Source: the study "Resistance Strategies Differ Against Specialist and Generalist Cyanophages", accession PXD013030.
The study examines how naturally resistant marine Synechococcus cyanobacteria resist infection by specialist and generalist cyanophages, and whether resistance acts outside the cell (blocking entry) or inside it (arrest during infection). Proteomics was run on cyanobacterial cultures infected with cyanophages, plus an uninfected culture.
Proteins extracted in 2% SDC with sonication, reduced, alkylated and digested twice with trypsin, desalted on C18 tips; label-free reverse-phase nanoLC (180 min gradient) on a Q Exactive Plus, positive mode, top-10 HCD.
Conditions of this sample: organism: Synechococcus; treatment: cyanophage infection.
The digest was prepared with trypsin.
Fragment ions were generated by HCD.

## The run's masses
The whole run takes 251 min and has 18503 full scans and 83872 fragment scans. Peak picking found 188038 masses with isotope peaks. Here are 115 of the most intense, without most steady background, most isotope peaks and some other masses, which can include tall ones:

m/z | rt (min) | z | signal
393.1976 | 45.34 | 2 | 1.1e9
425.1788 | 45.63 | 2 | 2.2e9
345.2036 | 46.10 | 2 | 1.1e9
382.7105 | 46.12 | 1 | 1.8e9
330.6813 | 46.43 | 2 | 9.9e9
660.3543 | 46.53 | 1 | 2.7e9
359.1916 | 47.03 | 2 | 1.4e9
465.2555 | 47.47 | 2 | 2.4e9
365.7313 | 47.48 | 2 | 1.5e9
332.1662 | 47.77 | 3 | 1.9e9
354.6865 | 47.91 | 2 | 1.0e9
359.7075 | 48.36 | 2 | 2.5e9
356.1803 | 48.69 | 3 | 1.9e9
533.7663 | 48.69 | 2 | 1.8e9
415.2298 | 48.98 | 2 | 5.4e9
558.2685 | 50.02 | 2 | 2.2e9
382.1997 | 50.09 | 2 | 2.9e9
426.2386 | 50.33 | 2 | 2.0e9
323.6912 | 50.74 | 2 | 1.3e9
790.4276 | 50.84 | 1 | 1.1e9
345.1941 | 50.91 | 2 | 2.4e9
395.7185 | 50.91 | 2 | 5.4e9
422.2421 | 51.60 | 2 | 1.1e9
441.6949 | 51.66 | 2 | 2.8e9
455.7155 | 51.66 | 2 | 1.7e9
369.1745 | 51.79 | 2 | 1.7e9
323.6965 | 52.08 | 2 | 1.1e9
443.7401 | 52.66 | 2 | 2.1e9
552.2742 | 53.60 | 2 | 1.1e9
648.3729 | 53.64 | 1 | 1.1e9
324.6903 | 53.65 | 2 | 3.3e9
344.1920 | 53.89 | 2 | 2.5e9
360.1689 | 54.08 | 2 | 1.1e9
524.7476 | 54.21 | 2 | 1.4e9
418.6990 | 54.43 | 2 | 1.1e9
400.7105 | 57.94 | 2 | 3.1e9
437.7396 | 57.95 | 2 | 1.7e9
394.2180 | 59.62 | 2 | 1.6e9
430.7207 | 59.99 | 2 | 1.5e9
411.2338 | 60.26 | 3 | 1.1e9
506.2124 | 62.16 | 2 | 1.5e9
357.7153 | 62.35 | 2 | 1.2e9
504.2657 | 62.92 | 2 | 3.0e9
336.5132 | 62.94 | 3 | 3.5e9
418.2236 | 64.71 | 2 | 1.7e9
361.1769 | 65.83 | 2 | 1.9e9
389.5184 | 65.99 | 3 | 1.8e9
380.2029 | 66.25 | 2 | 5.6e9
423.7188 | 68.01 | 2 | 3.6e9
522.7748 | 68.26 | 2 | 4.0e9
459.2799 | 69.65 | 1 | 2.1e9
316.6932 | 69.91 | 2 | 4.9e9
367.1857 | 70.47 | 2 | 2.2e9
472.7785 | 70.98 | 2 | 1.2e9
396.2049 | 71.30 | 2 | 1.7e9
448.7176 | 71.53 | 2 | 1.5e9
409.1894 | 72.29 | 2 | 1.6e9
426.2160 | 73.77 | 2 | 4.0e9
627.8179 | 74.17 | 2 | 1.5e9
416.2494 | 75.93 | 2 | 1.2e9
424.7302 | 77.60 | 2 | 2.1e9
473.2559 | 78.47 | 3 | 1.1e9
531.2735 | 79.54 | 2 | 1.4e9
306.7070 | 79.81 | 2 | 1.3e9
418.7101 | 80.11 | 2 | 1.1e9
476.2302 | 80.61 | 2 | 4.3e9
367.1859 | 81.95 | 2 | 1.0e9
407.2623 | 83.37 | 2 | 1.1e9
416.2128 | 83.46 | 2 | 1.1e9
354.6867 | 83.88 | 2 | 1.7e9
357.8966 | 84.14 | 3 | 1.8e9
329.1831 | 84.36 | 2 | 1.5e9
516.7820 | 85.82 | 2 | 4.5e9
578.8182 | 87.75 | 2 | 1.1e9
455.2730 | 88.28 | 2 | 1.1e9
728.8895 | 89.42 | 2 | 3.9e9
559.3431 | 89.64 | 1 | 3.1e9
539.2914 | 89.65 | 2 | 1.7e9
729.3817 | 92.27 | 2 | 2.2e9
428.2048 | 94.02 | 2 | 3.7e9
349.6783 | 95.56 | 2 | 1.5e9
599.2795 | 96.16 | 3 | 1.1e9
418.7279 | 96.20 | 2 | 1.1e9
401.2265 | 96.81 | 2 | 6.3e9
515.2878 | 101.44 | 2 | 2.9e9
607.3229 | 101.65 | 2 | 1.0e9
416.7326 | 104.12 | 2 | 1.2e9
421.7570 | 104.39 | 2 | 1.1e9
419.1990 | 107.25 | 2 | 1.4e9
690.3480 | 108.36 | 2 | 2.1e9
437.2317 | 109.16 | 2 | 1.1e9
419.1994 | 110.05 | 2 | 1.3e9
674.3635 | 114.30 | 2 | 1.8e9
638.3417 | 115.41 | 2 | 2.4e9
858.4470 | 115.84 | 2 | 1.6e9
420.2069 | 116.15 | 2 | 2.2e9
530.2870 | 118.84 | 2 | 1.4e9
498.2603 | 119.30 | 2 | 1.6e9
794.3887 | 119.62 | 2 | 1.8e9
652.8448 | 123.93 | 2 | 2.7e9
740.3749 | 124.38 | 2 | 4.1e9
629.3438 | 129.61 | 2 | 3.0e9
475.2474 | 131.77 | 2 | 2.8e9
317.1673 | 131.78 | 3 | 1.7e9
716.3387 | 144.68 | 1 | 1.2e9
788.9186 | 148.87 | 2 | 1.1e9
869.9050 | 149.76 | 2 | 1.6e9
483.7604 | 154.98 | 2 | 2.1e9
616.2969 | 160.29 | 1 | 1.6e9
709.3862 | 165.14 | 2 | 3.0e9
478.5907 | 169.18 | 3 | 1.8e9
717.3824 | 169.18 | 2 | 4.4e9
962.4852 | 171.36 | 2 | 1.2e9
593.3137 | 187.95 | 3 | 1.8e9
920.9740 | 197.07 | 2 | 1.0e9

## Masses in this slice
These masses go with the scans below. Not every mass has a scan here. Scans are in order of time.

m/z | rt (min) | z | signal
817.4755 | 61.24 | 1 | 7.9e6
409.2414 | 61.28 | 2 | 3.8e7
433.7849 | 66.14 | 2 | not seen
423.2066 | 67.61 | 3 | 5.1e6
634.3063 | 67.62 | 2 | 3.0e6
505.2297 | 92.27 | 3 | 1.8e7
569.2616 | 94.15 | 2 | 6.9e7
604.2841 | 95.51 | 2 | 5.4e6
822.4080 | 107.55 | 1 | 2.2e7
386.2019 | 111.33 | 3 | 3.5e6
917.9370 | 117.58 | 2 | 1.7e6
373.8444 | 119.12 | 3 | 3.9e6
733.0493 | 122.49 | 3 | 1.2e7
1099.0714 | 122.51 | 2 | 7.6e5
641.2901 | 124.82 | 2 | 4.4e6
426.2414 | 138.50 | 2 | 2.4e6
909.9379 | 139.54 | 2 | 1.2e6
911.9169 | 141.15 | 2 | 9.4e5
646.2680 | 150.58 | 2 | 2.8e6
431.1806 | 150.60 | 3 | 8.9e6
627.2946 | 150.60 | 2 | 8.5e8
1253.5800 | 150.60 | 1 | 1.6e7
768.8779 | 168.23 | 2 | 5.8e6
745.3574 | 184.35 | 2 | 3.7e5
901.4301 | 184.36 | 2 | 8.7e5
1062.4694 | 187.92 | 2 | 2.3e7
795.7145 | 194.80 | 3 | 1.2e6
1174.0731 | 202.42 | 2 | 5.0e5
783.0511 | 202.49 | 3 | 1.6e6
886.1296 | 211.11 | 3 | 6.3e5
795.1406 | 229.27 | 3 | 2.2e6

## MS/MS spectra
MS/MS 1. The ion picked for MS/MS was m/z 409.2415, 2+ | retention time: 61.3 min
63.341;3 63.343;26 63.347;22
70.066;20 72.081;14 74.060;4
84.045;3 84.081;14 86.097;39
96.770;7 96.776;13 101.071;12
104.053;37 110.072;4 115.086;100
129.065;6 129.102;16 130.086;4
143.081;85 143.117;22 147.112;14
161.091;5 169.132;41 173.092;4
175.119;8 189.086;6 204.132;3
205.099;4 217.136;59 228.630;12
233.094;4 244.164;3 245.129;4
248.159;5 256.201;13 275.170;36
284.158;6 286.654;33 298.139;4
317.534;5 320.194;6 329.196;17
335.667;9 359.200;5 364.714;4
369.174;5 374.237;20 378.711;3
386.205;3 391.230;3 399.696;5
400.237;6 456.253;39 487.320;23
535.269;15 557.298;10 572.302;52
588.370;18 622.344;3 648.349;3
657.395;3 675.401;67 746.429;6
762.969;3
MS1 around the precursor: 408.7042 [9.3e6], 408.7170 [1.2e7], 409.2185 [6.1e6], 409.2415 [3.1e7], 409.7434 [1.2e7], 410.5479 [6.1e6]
Matched peaks:
- y_1 +K, 147.11
- y_3 +GA, 275.17
- y_4 +V, 374.24
- y_5 +L, 487.32
- y_5^2+, 244.16
- y_6 +T, 588.37
- y_7 +S, 675.40
- y_8 +A, 746.43
- b_2 +AA, 143.08
- y_1-H2O, 129.10
- y_1-NH3, 130.09
- y_7-H2O, 657.40
- y_7-H2O^2+, 329.20
- y_8-H2O^2+, 364.71
- a_2, 115.09
- p-H2O^2+, 400.24
- internal GA-CO, 101.07
- internal GA, 129.07
- internal ST-CO, 161.09
- internal ST, 189.09
- imm V, 72.08
- imm T, 74.06
- imm K-NH3, 84.08
- imm L/I, 86.10
Sequences that fit:
* AASTLVGAK [99%]

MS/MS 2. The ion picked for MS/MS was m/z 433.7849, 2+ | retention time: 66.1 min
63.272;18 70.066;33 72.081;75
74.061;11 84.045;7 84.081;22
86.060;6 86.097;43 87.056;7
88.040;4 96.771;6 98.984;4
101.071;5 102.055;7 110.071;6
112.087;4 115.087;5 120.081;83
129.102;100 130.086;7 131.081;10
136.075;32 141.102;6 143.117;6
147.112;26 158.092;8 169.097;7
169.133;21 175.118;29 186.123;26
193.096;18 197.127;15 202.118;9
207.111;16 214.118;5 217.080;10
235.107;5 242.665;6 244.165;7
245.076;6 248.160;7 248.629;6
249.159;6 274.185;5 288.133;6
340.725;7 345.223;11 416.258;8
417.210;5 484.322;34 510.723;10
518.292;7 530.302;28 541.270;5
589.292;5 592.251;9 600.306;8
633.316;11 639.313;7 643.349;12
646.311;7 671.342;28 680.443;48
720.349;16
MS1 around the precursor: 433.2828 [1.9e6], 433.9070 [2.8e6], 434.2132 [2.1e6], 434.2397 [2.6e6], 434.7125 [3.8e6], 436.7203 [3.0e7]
Matched peaks:
- y_1 +R, 175.12
- y_2 +V, 274.19
- y_4 +PL, 484.32
- y_4^2+, 242.67
- y_6 +PV, 680.44
- y_6^2+, 340.73
- b_2 +GK, 186.12
- y_1-NH3, 158.09
- b_2-NH3, 169.10
- imm P, 70.07
- imm V, 72.08
- imm K-NH3, 84.08
- imm L/I, 86.10
- imm R-NH3, 112.09
Sequences that fit:
* GKPVPLVR at M+1 [90%]

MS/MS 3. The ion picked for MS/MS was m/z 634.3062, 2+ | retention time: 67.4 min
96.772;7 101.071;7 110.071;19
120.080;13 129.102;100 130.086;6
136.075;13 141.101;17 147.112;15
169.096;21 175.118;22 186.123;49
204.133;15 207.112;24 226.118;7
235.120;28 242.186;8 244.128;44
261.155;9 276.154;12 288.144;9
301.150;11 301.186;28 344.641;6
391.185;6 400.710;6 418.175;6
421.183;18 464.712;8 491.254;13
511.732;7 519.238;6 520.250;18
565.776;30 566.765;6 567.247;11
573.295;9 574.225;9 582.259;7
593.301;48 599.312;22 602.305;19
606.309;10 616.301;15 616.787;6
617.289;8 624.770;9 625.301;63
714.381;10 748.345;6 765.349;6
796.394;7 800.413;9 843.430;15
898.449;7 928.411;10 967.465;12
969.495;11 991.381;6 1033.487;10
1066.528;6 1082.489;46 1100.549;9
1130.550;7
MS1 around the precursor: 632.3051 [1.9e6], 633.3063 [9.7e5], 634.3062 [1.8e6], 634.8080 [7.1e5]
Matched peaks:
- y_1 +K, 147.11
- y_2 +N, 261.16
- y_3 +C[Carbamidomethyl], 421.18
- y_4 +V, 520.25
- y_6 +YI, 796.39
- y_8 +GN, 967.47
- y_9 +N[Deamidated], 1082.49
- b_2 +GK, 186.12
- b_3 +N[Deamidated], 301.15
- y_1-H2O, 129.10
- y_1-NH3, 130.09
- y_2-NH3, 244.13
- y_5-NH3, 616.30
- b_2-NH3, 169.10
- p-H2O^2+, 625.30
- imm Y, 136.08
Sequences that fit:
* GKN[Deamidated]GNYIVC[Carbamidomethyl]NK [99%]

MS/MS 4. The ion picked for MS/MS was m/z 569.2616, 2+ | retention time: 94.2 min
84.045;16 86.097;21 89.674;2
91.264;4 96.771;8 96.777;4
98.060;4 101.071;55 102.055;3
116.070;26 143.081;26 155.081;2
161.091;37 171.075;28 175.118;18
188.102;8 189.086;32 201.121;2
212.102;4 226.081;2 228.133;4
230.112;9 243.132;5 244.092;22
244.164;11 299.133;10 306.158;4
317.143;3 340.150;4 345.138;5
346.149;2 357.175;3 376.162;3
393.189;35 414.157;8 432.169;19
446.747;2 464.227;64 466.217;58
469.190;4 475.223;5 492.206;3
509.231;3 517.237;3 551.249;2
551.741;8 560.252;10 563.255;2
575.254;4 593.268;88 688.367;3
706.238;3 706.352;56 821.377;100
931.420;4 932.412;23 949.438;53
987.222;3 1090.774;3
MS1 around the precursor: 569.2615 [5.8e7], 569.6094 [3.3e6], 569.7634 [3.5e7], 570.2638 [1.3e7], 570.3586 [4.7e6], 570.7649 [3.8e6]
Matched peaks:
- y_1 +R, 175.12
- y_2 +M, 306.16
- y_3 +S, 393.19
- y_4 +A, 464.23
- y_5 +E, 593.27
- y_6 +L, 706.35
- y_7 +D, 821.38
- y_8 +Q, 949.44
- y_8^2+, 475.22
- b_2 +ST, 189.09
- b_3 +Q, 317.14
- b_4 +D, 432.17
- y_3-NH3, 376.16
- y_5-H2O, 575.25
- y_8-H2O, 931.42
- y_8-NH3, 932.41
- y_8-H2O^2+, 466.22
- y_9-NH3^2+, 517.24
- b_2-H2O, 171.08
- b_3-H2O, 299.13
- b_4-H2O, 414.16
- a_2, 161.09
- p-H2O^2+, 560.25
- internal TQ-H2O, 212.10
- internal TQ, 230.11
- internal LE, 243.13
- internal QD, 244.09
- internal TQD, 345.14
- internal QDL, 357.18
- imm E-H2O, 84.05
- imm L/I, 86.10
- imm Q, 101.07
- imm E, 102.06
Sequences that fit:
* STQDLEASMR [99%]

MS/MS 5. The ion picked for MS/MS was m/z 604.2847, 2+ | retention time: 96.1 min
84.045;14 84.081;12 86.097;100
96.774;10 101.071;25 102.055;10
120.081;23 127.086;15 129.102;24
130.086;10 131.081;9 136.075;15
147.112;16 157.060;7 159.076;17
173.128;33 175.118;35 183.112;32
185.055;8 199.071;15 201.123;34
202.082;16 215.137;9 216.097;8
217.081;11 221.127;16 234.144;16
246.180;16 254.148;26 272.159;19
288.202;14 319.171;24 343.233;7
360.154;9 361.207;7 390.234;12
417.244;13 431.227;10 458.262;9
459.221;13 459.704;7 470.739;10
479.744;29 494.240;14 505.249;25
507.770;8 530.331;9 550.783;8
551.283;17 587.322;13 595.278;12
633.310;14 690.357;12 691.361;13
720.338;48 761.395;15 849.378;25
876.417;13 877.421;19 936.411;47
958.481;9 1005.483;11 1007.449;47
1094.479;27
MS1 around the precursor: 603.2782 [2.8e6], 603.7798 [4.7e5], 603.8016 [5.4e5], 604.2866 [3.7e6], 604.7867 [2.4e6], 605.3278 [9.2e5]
Matched peaks:
- y_1 +R, 175.12
- y_3 +GS, 319.17
- y_4 +W, 505.25
- y_5 +Q, 633.31
- y_6 +S, 720.34
- y_7 +E, 849.38
- y_8 +S, 936.41
- y_9 +A, 1007.45
- y_10 +S, 1094.48
- b_2 +LS, 201.12
- b_3 +A, 272.16
- y_8-H2O^2+, 459.70
- b_2-H2O, 183.11
- b_3-H2O, 254.15
- a_2, 173.13
- p-H2O^2+, 595.28
- internal SA-CO, 131.08
- internal SA, 159.08
- internal SE-H2O, 199.07
- internal SQ, 216.10
- internal SE, 217.08
- imm E-H2O, 84.05
- imm L/I, 86.10
- imm Q, 101.07
- imm E, 102.06
Sequences that fit:
* LSASESQWGSR [99%]
Likely also present: SNQDAC[Carbamidomethyl]IEIR/2 at m/z 603.28, with b_2 202.08, y_2 288.20, y_3 417.24, y_4 530.33, y_5 690.36, y_6 761.40, y_7 876.42

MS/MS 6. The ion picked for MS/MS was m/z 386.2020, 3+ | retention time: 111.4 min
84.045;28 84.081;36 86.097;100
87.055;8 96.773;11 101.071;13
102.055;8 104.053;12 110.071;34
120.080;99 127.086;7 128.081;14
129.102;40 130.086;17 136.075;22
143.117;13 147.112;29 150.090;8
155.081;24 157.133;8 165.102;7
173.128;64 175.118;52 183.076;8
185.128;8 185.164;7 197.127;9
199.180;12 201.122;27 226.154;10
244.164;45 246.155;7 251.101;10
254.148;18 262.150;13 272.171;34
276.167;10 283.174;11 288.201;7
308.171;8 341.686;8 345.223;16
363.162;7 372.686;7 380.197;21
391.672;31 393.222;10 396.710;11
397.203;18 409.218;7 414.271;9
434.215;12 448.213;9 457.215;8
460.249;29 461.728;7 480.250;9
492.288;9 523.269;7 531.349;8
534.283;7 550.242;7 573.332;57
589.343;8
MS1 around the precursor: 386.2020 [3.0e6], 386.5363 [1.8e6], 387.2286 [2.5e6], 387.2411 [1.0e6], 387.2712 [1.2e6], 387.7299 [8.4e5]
Matched peaks:
- y_1 +K, 147.11
- y_2 +P, 244.16
- y_4 +GI, 414.27
- y_5^2+ +H, 276.17
- y_6^2+ +M, 341.69
- b_8^2+, 457.22
- y_1-H2O, 129.10
- y_1-NH3, 130.09
- y_2-H2O, 226.15
- y_7-NH3^2+, 397.20
- b_2-NH3, 183.08
- b_6-H2O^2+, 363.16
- b_7-H2O^2+, 391.67
- b_8-H2O^2+, 448.21
- a_1, 101.07
- p-H2O^3+, 380.20
- internal HGI, 308.17
- imm Q-NH3, 84.05
- imm K-NH3, 84.08
- imm L/I, 86.10
- imm M, 104.05
- imm H, 110.07
- imm F, 120.08
Sequences that fit:
* QAFQMHGIPK [99%]

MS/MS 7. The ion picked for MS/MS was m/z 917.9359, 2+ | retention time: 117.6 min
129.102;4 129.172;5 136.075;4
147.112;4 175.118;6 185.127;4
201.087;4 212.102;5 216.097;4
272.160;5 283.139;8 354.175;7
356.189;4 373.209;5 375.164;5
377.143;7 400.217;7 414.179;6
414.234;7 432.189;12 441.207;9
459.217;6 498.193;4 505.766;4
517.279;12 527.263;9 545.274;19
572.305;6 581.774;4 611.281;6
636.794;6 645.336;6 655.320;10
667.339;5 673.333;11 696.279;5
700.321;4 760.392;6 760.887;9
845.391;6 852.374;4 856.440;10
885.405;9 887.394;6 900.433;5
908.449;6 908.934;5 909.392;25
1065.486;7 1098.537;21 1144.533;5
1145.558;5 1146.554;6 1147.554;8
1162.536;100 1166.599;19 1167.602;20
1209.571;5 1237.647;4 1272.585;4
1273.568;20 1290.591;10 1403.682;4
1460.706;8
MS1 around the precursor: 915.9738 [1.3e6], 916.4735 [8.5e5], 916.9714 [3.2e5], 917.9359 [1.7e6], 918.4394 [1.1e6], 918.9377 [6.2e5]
Matched peaks:
- y_1 +K, 147.11
- y_6, 696.28
- y_8 +GV, 852.37
- y_9 +G, 909.39
- y_11 +GV, 1065.49
- y_12 +P, 1162.54
- y_12^2+, 581.77
- y_13 +Q, 1290.59
- y_14 +I, 1403.68
- y_15 +G, 1460.71
- b_4, 375.16
- b_5 +G, 432.19
- b_6 +I, 545.27
- b_7 +Q, 673.33
- y_1-H2O, 129.10
- y_9-CH4SO, 845.39
- y_12-CH4SO, 1098.54
- y_12-H2O, 1144.53
- y_13-H2O, 1272.59
- y_13-NH3, 1273.57
- y_13-H2O^2+, 636.79
- b_5-H2O, 414.18
- b_6-H2O, 527.26
- b_7-H2O, 655.32
- b_10-H2O, 908.45
- a_6, 517.28
- a_7, 645.34
- p-H2O^2+, 908.93
- internal TGI, 272.16
- internal QPG, 283.14
- internal TGIQ, 400.22
Sequences that fit:
* AAMTGIQPGVGGVM[Oxidation]TGDEK [99%]

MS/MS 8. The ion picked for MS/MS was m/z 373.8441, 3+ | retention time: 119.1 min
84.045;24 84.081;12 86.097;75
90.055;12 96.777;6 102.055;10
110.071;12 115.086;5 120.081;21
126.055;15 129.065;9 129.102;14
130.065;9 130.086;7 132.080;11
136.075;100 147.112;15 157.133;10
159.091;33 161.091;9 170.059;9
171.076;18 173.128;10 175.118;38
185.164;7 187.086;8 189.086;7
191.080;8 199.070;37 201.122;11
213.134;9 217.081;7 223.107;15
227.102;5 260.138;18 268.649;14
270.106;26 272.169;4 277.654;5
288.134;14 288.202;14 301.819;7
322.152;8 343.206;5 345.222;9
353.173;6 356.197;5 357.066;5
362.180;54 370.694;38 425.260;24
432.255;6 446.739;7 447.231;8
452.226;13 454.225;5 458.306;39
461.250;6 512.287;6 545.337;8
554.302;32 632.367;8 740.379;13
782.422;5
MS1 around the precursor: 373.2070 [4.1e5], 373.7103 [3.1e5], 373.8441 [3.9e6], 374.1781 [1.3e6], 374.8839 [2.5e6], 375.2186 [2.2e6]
Matched peaks:
- y_1 +R, 175.12
- y_2 +I, 288.20
- y_3 +H, 425.26
- y_3^2+, 213.13
- y_4 +E, 554.30
- y_4^2+, 277.65
- y_5 +W, 740.38
- y_5^2+, 370.69
- y_6^2+ +Y, 452.23
- y_6^3+, 301.82
- b_2 +ES, 217.08
- y_4-H2O^2+, 268.65
- y_5-NH3^2+, 362.18
- b_2-H2O, 199.07
- a_1, 102.06
- a_2, 189.09
- imm E-H2O, 84.05
- imm L/I, 86.10
- imm H, 110.07
- imm Y, 136.08
- imm W, 159.09
Sequences that fit:
* ESYWEHIR [99%]

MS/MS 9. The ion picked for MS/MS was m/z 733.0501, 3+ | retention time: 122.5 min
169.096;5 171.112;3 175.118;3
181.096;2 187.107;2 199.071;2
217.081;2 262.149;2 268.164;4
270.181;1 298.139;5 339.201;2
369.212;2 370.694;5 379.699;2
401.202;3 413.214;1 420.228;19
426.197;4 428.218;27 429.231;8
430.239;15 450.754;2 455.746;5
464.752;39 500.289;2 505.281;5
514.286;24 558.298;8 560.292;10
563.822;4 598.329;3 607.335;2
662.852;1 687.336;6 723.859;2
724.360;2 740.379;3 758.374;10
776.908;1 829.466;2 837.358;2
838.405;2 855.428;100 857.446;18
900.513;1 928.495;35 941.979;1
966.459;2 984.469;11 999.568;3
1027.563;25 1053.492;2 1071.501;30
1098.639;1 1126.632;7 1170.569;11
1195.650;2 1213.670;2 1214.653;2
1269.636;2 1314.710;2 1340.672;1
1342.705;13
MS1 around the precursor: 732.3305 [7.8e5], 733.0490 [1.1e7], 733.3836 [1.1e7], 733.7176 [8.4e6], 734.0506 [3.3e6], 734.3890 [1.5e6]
Matched peaks:
- y_1 +R, 175.12
- y_2 +S, 262.15
- y_4 +PA, 430.24
- y_5 +Q, 558.30
- y_6 +E, 687.34
- y_7 +A, 758.37
- y_8 +P, 855.43
- y_8^2+, 428.22
- y_9 +E, 984.47
- y_10 +S, 1071.50
- y_11 +V, 1170.57
- y_12 +V, 1269.64
- y_13 +A, 1340.67
- b_4, 560.29
- b_6^2+ +PT, 379.70
- b_7^2+ +V, 429.23
- b_8 +A, 928.50
- b_8^2+, 464.75
- b_9 +V, 1027.56
- b_9^2+, 514.29
- b_10 +V, 1126.63
- b_10^2+, 563.82
- b_11 +S, 1213.67
- b_11^2+, 607.34
- b_12 +E, 1342.71
- y_4-NH3, 413.21
- y_8-NH3, 838.41
- y_9-H2O, 966.46
- y_10-H2O, 1053.49
- b_6-H2O, 740.38
- b_6-H2O^2+, 370.69
- b_7-H2O^2+, 420.23
- b_8-H2O^2+, 455.75
- b_9-H2O^2+, 505.28
- b_11-H2O, 1195.65
- b_11-H2O^2+, 598.33
- b_12-H2O^2+, 662.85
- a_9, 999.57
- a_10, 1098.64
- a_12, 1314.71
- internal PA, 169.10
- internal VA, 171.11
- internal VS, 187.11
- internal SE-H2O, 199.07
- internal SE, 217.08
- internal VAV, 270.18
- internal EPA, 298.14
- internal PTVA, 369.21
- internal PAEQ, 426.20
Sequences that fit:
* RQFQPTVAVVSEPAEQPASR [99%]

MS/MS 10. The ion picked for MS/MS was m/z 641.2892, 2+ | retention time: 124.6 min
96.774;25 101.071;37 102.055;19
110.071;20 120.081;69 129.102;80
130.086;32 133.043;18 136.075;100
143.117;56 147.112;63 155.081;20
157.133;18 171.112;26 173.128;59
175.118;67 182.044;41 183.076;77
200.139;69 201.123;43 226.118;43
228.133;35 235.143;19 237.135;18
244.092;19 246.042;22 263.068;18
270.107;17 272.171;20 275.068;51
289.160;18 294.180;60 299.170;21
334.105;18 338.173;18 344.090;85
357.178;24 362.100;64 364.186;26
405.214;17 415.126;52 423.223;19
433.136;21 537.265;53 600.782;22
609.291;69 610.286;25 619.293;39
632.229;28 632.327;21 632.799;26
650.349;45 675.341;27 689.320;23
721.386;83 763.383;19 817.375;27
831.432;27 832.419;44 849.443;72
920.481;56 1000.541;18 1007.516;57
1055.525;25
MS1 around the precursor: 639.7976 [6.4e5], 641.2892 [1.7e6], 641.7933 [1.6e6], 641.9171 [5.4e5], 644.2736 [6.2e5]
Matched peaks:
- y_1 +K, 147.11
- y_2 +F, 294.18
- y_3 +E, 423.22
- y_4 +N, 537.27
- y_5 +L, 650.35
- y_6 +A, 721.39
- y_7 +Q, 849.44
- y_8 +A, 920.48
- y_9 +S, 1007.52
- b_2 +[Formyl]-DM, 275.07
- b_3 +S, 362.10
- b_4 +A, 433.14
- b_6 +QA, 632.23
- y_1-H2O, 129.10
- y_1-NH3, 130.09
- y_3-H2O, 405.21
- y_7-H2O, 831.43
- y_7-NH3, 832.42
- b_3-H2O, 344.09
- b_4-H2O, 415.13
- a_3, 334.11
- internal LN-CO, 200.14
- internal LN, 228.13
- internal NE, 244.09
- internal ALN, 299.17
- internal LNE, 357.18
- imm Q, 101.07
- imm E, 102.06
- imm F, 120.08
Sequences that fit:
* [Formyl]-DMSAQALNEFK [90%]

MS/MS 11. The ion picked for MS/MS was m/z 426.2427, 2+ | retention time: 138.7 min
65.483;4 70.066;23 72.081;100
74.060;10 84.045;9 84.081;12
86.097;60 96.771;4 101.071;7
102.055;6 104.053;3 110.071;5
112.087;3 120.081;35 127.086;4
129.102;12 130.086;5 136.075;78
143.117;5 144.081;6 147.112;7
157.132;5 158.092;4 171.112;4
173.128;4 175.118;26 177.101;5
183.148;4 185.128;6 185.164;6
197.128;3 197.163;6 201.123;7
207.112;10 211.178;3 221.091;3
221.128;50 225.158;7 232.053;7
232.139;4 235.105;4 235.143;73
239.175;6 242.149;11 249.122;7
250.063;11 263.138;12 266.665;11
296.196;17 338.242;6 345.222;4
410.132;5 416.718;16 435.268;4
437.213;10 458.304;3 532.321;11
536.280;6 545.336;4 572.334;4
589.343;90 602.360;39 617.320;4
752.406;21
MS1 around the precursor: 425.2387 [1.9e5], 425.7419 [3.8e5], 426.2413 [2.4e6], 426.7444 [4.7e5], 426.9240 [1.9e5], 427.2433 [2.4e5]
Matched peaks:
- y_1 +R, 175.12
- y_3 +FL, 435.27
- y_4 +P, 532.32
- y_4^2+, 266.67
- y_5 +G, 589.34
- y_6 +Y, 752.41
- b_2 +VY, 263.14
- y_1-NH3, 158.09
- a_2, 235.14
- internal YG, 221.09
- imm P, 70.07
- imm V, 72.08
- imm L/I, 86.10
- imm R-NH3, 112.09
- imm F, 120.08
- imm Y, 136.08
Sequences that fit:
* VYGPFLR [98%]
Likely also present: TFGSLLGR/2 at m/z 425.74, with y_2 232.14, b_2 249.12, y_3 345.22, y_4 458.30, y_5 545.34, y_6 602.36

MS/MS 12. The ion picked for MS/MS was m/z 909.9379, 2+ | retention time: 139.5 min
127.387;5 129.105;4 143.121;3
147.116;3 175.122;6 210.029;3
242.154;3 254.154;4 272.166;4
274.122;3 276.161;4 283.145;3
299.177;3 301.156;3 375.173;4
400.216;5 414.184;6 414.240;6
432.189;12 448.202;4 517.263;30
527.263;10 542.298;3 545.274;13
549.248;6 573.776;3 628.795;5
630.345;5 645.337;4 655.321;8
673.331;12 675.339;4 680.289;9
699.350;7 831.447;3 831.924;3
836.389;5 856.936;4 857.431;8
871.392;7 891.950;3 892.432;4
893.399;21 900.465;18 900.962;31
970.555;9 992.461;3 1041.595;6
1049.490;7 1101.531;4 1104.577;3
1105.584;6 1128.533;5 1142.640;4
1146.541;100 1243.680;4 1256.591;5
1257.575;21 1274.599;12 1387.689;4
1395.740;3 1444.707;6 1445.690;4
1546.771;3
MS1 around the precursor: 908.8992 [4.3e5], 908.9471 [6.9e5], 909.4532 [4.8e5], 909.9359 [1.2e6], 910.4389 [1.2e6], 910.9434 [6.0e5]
Compared with scan 7, the neutral mass is about 16.00 Da lighter. Recurring here: that scan's b_4, b_5, b_6 and b_7. Moved by the same mass, divided by the ion's charge: that scan's y_6 to 680.29, y_9 to 893.40, y_11 to 1049.49, y_12 to 1146.54, y_12^2+ to 573.78.
Matched peaks:
- y_4, 448.20
- y_5 +T, 549.25
- y_6 +M, 680.29
- y_9 +GGV, 893.40
- y_10 +V, 992.46
- y_11 +G, 1049.49
- y_12 +P, 1146.54
- y_12^2+, 573.78
- y_13 +Q, 1274.60
- y_14 +I, 1387.69
- y_15 +G, 1444.71
- b_3 +AAM, 274.12
- b_4 +T, 375.17
- b_5 +G, 432.19
- b_6 +I, 545.27
- b_7 +Q, 673.33
- y_12-H2O, 1128.53
- y_13-H2O, 1256.59
- y_13-NH3, 1257.58
- y_13-H2O^2+, 628.80
- b_5-H2O, 414.18
- b_6-H2O, 527.26
- b_7-H2O, 655.32
- a_7, 645.34
- internal TGIQ, 400.22
Sequences that fit:
* AAMTGIQPGVGGVMTGDEK [99%]

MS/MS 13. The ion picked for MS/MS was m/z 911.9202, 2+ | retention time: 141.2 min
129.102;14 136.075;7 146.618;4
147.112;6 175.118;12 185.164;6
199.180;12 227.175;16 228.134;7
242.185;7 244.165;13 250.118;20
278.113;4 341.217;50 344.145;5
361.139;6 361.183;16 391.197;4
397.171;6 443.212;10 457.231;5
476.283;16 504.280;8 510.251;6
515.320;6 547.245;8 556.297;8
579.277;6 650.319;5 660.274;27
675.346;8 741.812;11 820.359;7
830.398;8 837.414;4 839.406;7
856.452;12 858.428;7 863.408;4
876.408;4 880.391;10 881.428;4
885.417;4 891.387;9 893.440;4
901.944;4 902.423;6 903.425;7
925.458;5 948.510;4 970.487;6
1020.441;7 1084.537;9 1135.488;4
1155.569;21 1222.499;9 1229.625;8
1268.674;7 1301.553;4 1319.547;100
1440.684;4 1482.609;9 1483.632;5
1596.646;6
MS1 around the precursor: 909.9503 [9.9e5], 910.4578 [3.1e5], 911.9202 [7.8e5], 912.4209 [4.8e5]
Matched peaks:
- y_1 +R, 175.12
- y_3 +GE, 361.18
- y_5 +AD, 547.25
- y_7 +C[Carbamidomethyl]I, 820.36
- y_8 +A, 891.39
- y_9 +E, 1020.44
- y_11 +SD, 1222.50
- y_12 +P, 1319.55
- y_12^2+, 660.27
- y_13 +Y, 1482.61
- y_13^2+, 741.81
- y_14 +N, 1596.65
- b_2 +LL, 227.18
- b_3 +N, 341.22
- b_4 +Y, 504.28
- y_12-H2O, 1301.55
- a_2, 199.18
- a_4, 476.28
- internal LN, 228.13
- internal NY-CO, 250.12
- internal NY, 278.11
- internal LNY, 391.20
- imm Y, 136.08
Sequences that fit:
* LLNYPSDEAC[Carbamidomethyl]IADGER [99%]

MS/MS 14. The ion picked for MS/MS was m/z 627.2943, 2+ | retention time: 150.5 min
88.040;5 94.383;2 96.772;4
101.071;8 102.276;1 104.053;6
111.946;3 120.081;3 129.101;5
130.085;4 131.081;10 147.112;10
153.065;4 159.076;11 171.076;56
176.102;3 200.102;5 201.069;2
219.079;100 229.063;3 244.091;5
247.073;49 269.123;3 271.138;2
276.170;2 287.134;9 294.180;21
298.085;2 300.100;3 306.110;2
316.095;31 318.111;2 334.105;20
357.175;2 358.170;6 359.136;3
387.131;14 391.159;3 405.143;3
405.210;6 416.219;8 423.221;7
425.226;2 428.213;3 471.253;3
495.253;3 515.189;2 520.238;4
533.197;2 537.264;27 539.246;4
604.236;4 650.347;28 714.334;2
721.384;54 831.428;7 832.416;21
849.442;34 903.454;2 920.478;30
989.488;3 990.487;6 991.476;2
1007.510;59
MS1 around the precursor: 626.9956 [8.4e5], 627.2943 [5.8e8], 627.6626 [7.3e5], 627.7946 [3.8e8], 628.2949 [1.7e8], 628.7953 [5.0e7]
Against scan 10, this peptide measures about 27.99 Da lighter. The peaks in common include that scan's y_2, y_3, y_4, y_5, y_6, y_7, y_8 and y_9. Moved by the same mass: that scan's b_2 to 247.07, b_3 to 334.11, b_4 to 405.14, b_6 to 604.24.
Matched peaks:
- y_1 +K, 147.11
- y_2 +F, 294.18
- y_3 +E, 423.22
- y_4 +N, 537.26
- y_5 +L, 650.35
- y_6 +A, 721.38
- y_7 +Q, 849.44
- y_7^2+, 425.23
- y_8 +A, 920.48
- y_9 +S, 1007.51
- b_2 +DM, 247.07
- b_3 +S, 334.11
- b_4 +A, 405.14
- b_5 +Q, 533.20
- b_6 +A, 604.24
- y_1-H2O, 129.10
- y_1-NH3, 130.09
- y_2-H2O, 276.17
- y_3-H2O, 405.21
- y_4-NH3, 520.24
- y_7-H2O, 831.43
- y_7-NH3, 832.42
- y_7-H2O^2+, 416.22
- y_8-NH3, 903.45
- y_9-NH3, 990.49
- y_9-H2O^2+, 495.25
- b_2-H2O, 229.06
- b_3-H2O, 316.10
- b_4-H2O, 387.13
- b_5-H2O, 515.19
- a_1, 88.04
- a_2, 219.08
- a_3, 306.11
- internal SA-CO, 131.08
- internal SA, 159.08
- internal AQ, 200.10
- internal NE, 244.09
- internal SAQ-H2O, 269.12
- internal AQA, 271.14
- internal SAQ, 287.13
- internal LNE, 357.18
- internal SAQA, 358.17
- internal NEF, 391.16
- internal ALNE, 428.21
- imm Q, 101.07
- imm M, 104.05
- imm F, 120.08
Sequences that fit:
* DMSAQALNEFK [99%]

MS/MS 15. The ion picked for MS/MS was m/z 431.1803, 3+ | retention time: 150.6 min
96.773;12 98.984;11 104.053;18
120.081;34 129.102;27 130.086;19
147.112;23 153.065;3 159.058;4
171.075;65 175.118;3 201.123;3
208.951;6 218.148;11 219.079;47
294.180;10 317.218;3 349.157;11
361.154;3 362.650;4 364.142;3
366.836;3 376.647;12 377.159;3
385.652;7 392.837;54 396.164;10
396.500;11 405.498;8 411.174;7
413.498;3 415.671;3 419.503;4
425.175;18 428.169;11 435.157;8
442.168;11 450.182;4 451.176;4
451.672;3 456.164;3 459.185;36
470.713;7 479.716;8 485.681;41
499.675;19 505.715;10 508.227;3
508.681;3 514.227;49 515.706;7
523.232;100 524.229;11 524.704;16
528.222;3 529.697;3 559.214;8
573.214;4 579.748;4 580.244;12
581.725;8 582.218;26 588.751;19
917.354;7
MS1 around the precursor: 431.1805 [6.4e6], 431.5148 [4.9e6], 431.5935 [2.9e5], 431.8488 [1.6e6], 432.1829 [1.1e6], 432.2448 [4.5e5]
Matched peaks:
- y_1 +K, 147.11
- y_2 +F, 294.18
- y_8^2+, 479.72
- y_9^2+ +S, 523.23
- y_9^3+, 349.16
- y_10^2+ +M, 588.75
- y_10^3+, 392.84
- y_1-H2O, 129.10
- y_1-NH3, 130.09
- y_8-H2O^2+, 470.71
- y_9-H2O^2+, 514.23
- y_10-H2O^2+, 579.75
- y_10-NH3^2+, 580.24
- a_2, 219.08
- p-H2O^3+, 425.18
- imm M, 104.05
- imm F, 120.08
Sequences that fit:
* DMSAQALNEFK and a calcium ion in place of two protons (+37.947 Da), position not fixed by the fragments [90%]

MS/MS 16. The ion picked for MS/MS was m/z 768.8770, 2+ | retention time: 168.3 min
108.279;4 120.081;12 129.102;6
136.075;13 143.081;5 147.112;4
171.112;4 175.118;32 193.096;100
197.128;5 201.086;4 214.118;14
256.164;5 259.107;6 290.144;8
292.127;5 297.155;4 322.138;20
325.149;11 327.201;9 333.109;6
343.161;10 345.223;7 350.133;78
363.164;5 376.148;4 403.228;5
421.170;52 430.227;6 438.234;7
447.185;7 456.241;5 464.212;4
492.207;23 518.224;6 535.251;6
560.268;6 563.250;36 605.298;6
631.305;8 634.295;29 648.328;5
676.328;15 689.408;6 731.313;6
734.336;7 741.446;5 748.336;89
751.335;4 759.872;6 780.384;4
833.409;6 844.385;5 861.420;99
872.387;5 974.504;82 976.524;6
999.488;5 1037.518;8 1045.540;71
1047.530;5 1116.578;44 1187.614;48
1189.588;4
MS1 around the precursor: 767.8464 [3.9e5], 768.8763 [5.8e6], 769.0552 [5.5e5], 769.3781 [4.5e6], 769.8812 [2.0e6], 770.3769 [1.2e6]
Matched peaks:
- y_1 +R, 175.12
- y_2 +D, 290.14
- y_3 +L, 403.23
- y_5 +AC[Carbamidomethyl], 634.30
- y_6 +N, 748.34
- y_7 +L, 861.42
- y_9 +AL, 1045.54
- y_10 +A, 1116.58
- y_11 +A, 1187.61
- b_2 +[Carbamidomethyl]-YE, 350.13
- b_3 +A, 421.17
- b_4 +A, 492.21
- b_6 +AL, 676.33
- y_6-NH3, 731.31
- a_1, 193.10
- a_2, 322.14
- a_4, 464.21
- a_6, 648.33
- p-H2O^2+, 759.87
- internal AA, 143.08
- internal EA, 201.09
- internal AAA, 214.12
- internal AAL, 256.16
- internal AAAL, 327.20
- internal EAAA, 343.16
- imm Y, 136.08
Sequences that fit:
* [Carbamidomethyl]-YEAAALLNAC[Carbamidomethyl]LDR [60%]
* YE[Carbamidomethyl]AAALLNAC[Carbamidomethyl]LDR [10%]
Too few site-determining ions to place the modification firmly.

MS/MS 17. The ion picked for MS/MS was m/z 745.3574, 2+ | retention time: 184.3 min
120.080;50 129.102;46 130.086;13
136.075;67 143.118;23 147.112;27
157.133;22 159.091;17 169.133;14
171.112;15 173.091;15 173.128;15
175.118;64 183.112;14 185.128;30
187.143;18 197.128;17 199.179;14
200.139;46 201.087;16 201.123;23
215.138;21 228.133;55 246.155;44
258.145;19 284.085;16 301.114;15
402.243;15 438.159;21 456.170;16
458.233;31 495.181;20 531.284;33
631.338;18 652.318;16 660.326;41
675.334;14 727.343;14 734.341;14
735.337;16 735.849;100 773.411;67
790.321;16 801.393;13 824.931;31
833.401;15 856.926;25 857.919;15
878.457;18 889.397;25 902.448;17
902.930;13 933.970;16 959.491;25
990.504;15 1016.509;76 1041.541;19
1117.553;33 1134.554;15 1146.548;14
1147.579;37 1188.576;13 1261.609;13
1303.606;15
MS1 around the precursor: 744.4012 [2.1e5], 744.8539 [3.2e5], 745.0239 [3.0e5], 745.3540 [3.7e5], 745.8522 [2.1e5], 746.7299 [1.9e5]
Matched peaks:
- y_1 +R, 175.12
- y_3 +LN, 402.24
- y_4 +E, 531.28
- y_5 +E, 660.33
- y_6 +L, 773.41
- y_7 +W, 959.49
- y_8 +G, 1016.51
- y_9 +T, 1117.55
- y_10 +A, 1188.58
- y_11 +D, 1303.61
- y_11^2+, 652.32
- b_3 +QGD, 301.11
- b_3-NH3, 284.09
- b_5-NH3, 456.17
- p-H2O^2+, 735.85
- imm W, 159.09
Sequences that fit:
* QGDATGWLEELNR at M+1 [99%]

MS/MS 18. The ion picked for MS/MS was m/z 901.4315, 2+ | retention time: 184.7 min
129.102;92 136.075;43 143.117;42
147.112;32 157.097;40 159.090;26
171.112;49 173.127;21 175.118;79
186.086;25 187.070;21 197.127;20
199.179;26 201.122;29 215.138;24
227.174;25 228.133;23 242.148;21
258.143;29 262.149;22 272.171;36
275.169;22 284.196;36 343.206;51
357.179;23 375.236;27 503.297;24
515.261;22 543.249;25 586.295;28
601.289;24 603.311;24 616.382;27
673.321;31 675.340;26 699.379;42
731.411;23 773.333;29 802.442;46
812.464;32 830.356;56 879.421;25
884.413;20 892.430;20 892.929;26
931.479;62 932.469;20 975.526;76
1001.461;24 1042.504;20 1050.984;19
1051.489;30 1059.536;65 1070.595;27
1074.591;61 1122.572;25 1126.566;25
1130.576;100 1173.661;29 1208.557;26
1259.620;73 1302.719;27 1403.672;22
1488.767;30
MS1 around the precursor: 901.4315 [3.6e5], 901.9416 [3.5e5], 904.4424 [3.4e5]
Matched peaks:
- y_1 +R, 175.12
- y_2 +S, 262.15
- y_3 +L, 375.24
- y_4 +Q, 503.30
- y_5 +L, 616.38
- y_6 +D, 731.41
- y_7 +A, 802.44
- y_8 +E, 931.48
- y_9 +Q, 1059.54
- y_10 +A, 1130.58
- y_11 +E, 1259.62
- b_2 +GL, 171.11
- b_3 +A, 242.15
- b_4 +D, 357.18
- b_5 +W, 543.25
- y_9-NH3, 1042.50
- a_2, 143.12
- a_5, 515.26
- p-H2O^2+, 892.43
- p-NH3^2+, 892.93
- imm W, 159.09
Sequences that fit:
* GLADWEAQEADLQLSR [90%]
Likely also present: NAEGEEVVYIIEANPR/2 at m/z 901.95, with b_2 186.09, y_2 272.17, y_5 586.30, y_6 699.38, y_7 812.46, y_8 975.53, y_9 1074.59, y_10 1173.66, y_13 1488.77

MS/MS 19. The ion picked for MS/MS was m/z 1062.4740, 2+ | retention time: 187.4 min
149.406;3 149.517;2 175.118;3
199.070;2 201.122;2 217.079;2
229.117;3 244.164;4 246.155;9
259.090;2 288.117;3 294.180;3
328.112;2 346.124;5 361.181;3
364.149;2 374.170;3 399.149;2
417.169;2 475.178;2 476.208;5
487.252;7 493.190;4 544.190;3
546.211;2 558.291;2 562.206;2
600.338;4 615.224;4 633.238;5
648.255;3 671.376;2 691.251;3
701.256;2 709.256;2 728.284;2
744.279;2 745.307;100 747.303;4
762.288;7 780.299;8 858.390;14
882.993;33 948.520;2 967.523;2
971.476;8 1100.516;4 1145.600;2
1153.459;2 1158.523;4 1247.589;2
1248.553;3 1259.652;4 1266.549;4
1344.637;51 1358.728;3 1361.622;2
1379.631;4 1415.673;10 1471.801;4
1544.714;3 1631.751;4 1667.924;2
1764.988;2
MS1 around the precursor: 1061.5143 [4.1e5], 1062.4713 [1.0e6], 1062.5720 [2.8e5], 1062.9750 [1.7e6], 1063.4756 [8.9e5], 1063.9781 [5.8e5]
Matched peaks:
- y_1 +R, 175.12
- y_2 +A, 246.16
- y_3 +D, 361.18
- y_4 +D, 476.21
- y_6 +GD, 648.26
- y_7 +P, 745.31
- y_8 +I, 858.39
- y_9 +L, 971.48
- y_10 +E, 1100.52
- y_11 +F, 1247.59
- y_12 +P, 1344.64
- y_13 +A, 1415.67
- y_14 +E, 1544.71
- y_15 +S, 1631.75
- b_3 +FSE, 364.15
- b_4 +E, 493.19
- b_7 +SEA, 780.30
- b_10 +PFE, 1153.46
- b_11 +L, 1266.55
- b_12 +I, 1379.63
- y_7-NH3, 728.28
- b_4-H2O, 475.18
- b_5-H2O, 562.21
- b_6-H2O, 691.25
- b_7-H2O, 762.29
- b_12-H2O, 1361.62
- internal SE-H2O, 199.07
- internal SE, 217.08
- internal EE, 259.09
- internal SEA, 288.12
- internal SEE-H2O, 328.11
- internal SEE, 346.12
- internal PFE, 374.17
- internal PFEL, 487.25
- internal PFELI, 600.34
Sequences that fit:
* FSEESEAPFELIPGDDDAR [99%]

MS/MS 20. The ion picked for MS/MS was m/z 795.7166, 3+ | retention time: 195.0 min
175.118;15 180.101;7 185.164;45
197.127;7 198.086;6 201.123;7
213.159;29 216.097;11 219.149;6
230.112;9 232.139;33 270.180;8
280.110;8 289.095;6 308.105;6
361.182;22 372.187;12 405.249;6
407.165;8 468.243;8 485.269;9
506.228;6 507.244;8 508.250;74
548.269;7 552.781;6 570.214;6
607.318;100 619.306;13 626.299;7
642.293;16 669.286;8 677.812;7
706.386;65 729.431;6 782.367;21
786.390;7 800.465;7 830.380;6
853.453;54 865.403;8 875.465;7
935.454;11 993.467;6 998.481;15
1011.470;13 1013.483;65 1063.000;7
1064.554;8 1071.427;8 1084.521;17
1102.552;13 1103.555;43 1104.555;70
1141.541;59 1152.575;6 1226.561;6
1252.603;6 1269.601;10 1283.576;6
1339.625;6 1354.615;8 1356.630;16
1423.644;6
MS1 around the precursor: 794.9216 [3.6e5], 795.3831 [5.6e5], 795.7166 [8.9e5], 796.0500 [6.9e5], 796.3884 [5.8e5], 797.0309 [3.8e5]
Matched peaks: none made
Sequences that fit: not identified

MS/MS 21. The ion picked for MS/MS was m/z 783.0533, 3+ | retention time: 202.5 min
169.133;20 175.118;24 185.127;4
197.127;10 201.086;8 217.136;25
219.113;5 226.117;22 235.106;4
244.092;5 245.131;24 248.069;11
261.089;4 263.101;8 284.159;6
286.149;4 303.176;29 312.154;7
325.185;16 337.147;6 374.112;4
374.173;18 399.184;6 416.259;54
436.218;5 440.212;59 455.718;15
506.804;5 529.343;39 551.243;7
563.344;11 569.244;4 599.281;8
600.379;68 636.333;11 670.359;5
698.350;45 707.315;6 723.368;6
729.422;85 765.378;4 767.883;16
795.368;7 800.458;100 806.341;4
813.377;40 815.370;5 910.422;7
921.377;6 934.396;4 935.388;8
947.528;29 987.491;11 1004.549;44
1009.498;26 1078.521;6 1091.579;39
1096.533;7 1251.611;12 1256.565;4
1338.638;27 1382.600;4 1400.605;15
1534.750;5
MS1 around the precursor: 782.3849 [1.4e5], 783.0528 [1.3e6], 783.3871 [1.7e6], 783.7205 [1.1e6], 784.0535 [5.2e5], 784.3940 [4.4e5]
Matched peaks:
- y_1 +R, 175.12
- y_2 +Q, 303.18
- y_3 +I, 416.26
- y_4 +I, 529.34
- y_5 +A, 600.38
- y_6 +E, 729.42
- y_7 +A, 800.46
- y_8 +F, 947.53
- y_9 +G, 1004.55
- y_10 +S, 1091.58
- y_11 +C[Carbamidomethyl], 1251.61
- y_12 +S, 1338.64
- y_14 +PV, 1534.75
- y_14^2+, 767.88
- y_18^2+, 987.49
- b_2 +LM, 245.13
- b_3 +E, 374.17
- b_5 +PQ, 599.28
- b_6 +V, 698.35
- b_7 +D, 813.38
- b_8 +P, 910.42
- b_9 +V, 1009.50
- b_10 +S, 1096.53
- b_11 +C[Carbamidomethyl], 1256.57
- b_13 +SG, 1400.61
- y_2-NH3, 286.15
- b_7-H2O, 795.37
- b_10-H2O, 1078.52
- b_13-H2O, 1382.60
- a_2, 217.14
- a_6, 670.36
- internal PV-CO, 169.13
- internal AI, 185.13
- internal PV, 197.13
- internal AE, 201.09
- internal FA, 219.11
- internal PQ, 226.12
- internal SC[Carbamidomethyl], 248.07
- internal ME, 261.09
- internal PVS, 284.16
- internal VDP, 312.15
- internal PQV, 325.19
- internal DPVS, 399.18
- internal PQVD, 440.21
- internal PQVDPV, 636.33
Sequences that fit:
* LMEPQVDPVSC[Carbamidomethyl]SGFAEAIIQR [99%]

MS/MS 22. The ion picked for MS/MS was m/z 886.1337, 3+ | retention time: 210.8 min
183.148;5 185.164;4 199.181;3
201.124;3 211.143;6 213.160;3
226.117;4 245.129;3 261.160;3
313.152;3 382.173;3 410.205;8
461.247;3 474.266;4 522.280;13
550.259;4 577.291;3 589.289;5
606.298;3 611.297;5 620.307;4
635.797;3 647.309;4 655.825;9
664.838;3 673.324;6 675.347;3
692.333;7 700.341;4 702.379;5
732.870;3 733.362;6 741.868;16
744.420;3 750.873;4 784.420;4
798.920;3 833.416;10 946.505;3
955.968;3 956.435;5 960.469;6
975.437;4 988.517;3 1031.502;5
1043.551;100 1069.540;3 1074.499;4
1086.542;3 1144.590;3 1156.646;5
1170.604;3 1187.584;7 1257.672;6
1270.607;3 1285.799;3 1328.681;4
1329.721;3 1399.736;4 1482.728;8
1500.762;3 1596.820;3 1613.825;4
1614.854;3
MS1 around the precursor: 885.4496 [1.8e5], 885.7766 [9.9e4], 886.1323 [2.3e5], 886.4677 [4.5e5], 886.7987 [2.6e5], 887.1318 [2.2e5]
Matched peaks:
- y_4, 474.27
- y_5 +D, 589.29
- y_6 +L, 702.38
- y_7 +M, 833.42
- y_8 +L, 946.51
- y_9 +P, 1043.55
- y_9^2+, 522.28
- y_10 +I, 1156.65
- y_11 +T, 1257.67
- y_13 +AA, 1399.74
- b_2 +VL, 213.16
- b_10, 1069.54
- b_11 +T, 1170.60
- b_13 +SA, 1328.68
- b_13^2+, 664.84
- b_14^2+ +A, 700.34
- b_15 +T, 1500.76
- b_15^2+, 750.87
- b_16 +I, 1613.83
- b_11-NH3^2+, 577.29
- b_12-H2O^2+, 620.31
- b_13-H2O^2+, 655.83
- b_15-H2O, 1482.73
- b_15-H2O^2+, 741.87
- b_16-NH3, 1596.82
- b_16-NH3^2+, 798.92
- a_2, 185.16
- internal IP-CO, 183.15
- internal LS, 201.12
- internal IP, 211.14
- internal LM, 245.13
Sequences that fit:
* VLSNLAHYGNTSAATIPLMLDEAVR [90%]

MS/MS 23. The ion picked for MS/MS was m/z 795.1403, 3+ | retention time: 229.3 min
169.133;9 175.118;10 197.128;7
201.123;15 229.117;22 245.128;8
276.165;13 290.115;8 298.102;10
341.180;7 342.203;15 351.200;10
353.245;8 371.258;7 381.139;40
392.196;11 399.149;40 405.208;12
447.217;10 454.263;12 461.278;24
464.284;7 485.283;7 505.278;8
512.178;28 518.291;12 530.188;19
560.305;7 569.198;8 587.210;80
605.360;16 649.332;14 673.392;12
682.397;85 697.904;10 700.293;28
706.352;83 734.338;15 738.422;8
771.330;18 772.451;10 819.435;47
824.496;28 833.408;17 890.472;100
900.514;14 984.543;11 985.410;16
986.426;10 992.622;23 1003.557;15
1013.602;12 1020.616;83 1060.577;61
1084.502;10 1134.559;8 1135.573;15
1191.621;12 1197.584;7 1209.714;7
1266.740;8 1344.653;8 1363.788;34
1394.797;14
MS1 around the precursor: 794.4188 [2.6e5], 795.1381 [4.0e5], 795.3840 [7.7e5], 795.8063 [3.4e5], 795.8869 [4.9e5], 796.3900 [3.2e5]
Matched peaks:
- y_5, 447.22
- y_6 +L, 560.31
- y_7 +L, 673.39
- y_8 +V, 772.45
- y_9 +Q, 900.51
- y_10 +L, 1013.60
- y_12 +PV, 1209.71
- y_12^2+, 605.36
- y_13 +G, 1266.74
- y_14 +P, 1363.79
- y_14^2+, 682.40
- b_2 +SL, 201.12
- b_8, 824.50
- b_9^2+ +P, 461.28
- b_10 +V, 1020.62
- a_10, 992.62
- internal PVPG, 351.20
- internal PGPVL, 464.28
Sequences that fit:
* SLGRPSLLPVPGPVLQVLLGDGAK [99%]

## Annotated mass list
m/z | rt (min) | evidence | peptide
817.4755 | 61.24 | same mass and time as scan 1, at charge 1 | AASTLVGAK
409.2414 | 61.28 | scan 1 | AASTLVGAK
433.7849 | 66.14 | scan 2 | GKPVPLVR at M+1
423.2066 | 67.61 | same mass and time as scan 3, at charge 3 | GKN[Deamidated]GNYIVC[Carbamidomethyl]NK
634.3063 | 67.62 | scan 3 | GKN[Deamidated]GNYIVC[Carbamidomethyl]NK
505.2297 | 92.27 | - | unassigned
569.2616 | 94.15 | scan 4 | STQDLEASMR
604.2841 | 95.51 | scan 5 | LSASESQWGSR
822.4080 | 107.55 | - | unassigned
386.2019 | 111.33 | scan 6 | QAFQMHGIPK
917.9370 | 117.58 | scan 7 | AAMTGIQPGVGGVM[Oxidation]TGDEK
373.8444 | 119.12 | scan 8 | ESYWEHIR
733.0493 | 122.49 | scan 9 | RQFQPTVAVVSEPAEQPASR
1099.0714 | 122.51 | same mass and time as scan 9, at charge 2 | RQFQPTVAVVSEPAEQPASR
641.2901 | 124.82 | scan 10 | [Formyl]-DMSAQALNEFK
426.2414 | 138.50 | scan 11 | VYGPFLR
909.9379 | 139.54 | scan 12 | AAMTGIQPGVGGVMTGDEK
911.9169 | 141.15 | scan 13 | LLNYPSDEAC[Carbamidomethyl]IADGER
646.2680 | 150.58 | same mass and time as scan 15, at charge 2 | DMSAQALNEFK, carrying a calcium ion in place of two protons (+37.947 Da) at an undetermined site
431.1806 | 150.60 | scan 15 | DMSAQALNEFK and a calcium ion in place of two protons (+37.947 Da), position not fixed by the fragments
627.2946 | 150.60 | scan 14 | DMSAQALNEFK
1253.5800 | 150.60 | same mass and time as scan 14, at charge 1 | DMSAQALNEFK
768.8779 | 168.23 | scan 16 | [Carbamidomethyl]-YEAAALLNAC[Carbamidomethyl]LDR (uncertain)
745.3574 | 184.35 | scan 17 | QGDATGWLEELNR at M+1
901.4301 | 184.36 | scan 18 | GLADWEAQEADLQLSR
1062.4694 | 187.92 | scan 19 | FSEESEAPFELIPGDDDAR
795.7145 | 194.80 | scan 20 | unassigned
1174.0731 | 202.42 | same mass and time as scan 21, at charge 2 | LMEPQVDPVSC[Carbamidomethyl]SGFAEAIIQR
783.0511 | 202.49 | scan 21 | LMEPQVDPVSC[Carbamidomethyl]SGFAEAIIQR
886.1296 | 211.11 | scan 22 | VLSNLAHYGNTSAATIPLMLDEAVR
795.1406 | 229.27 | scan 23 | SLGRPSLLPVPGPVLQVLLGDGAK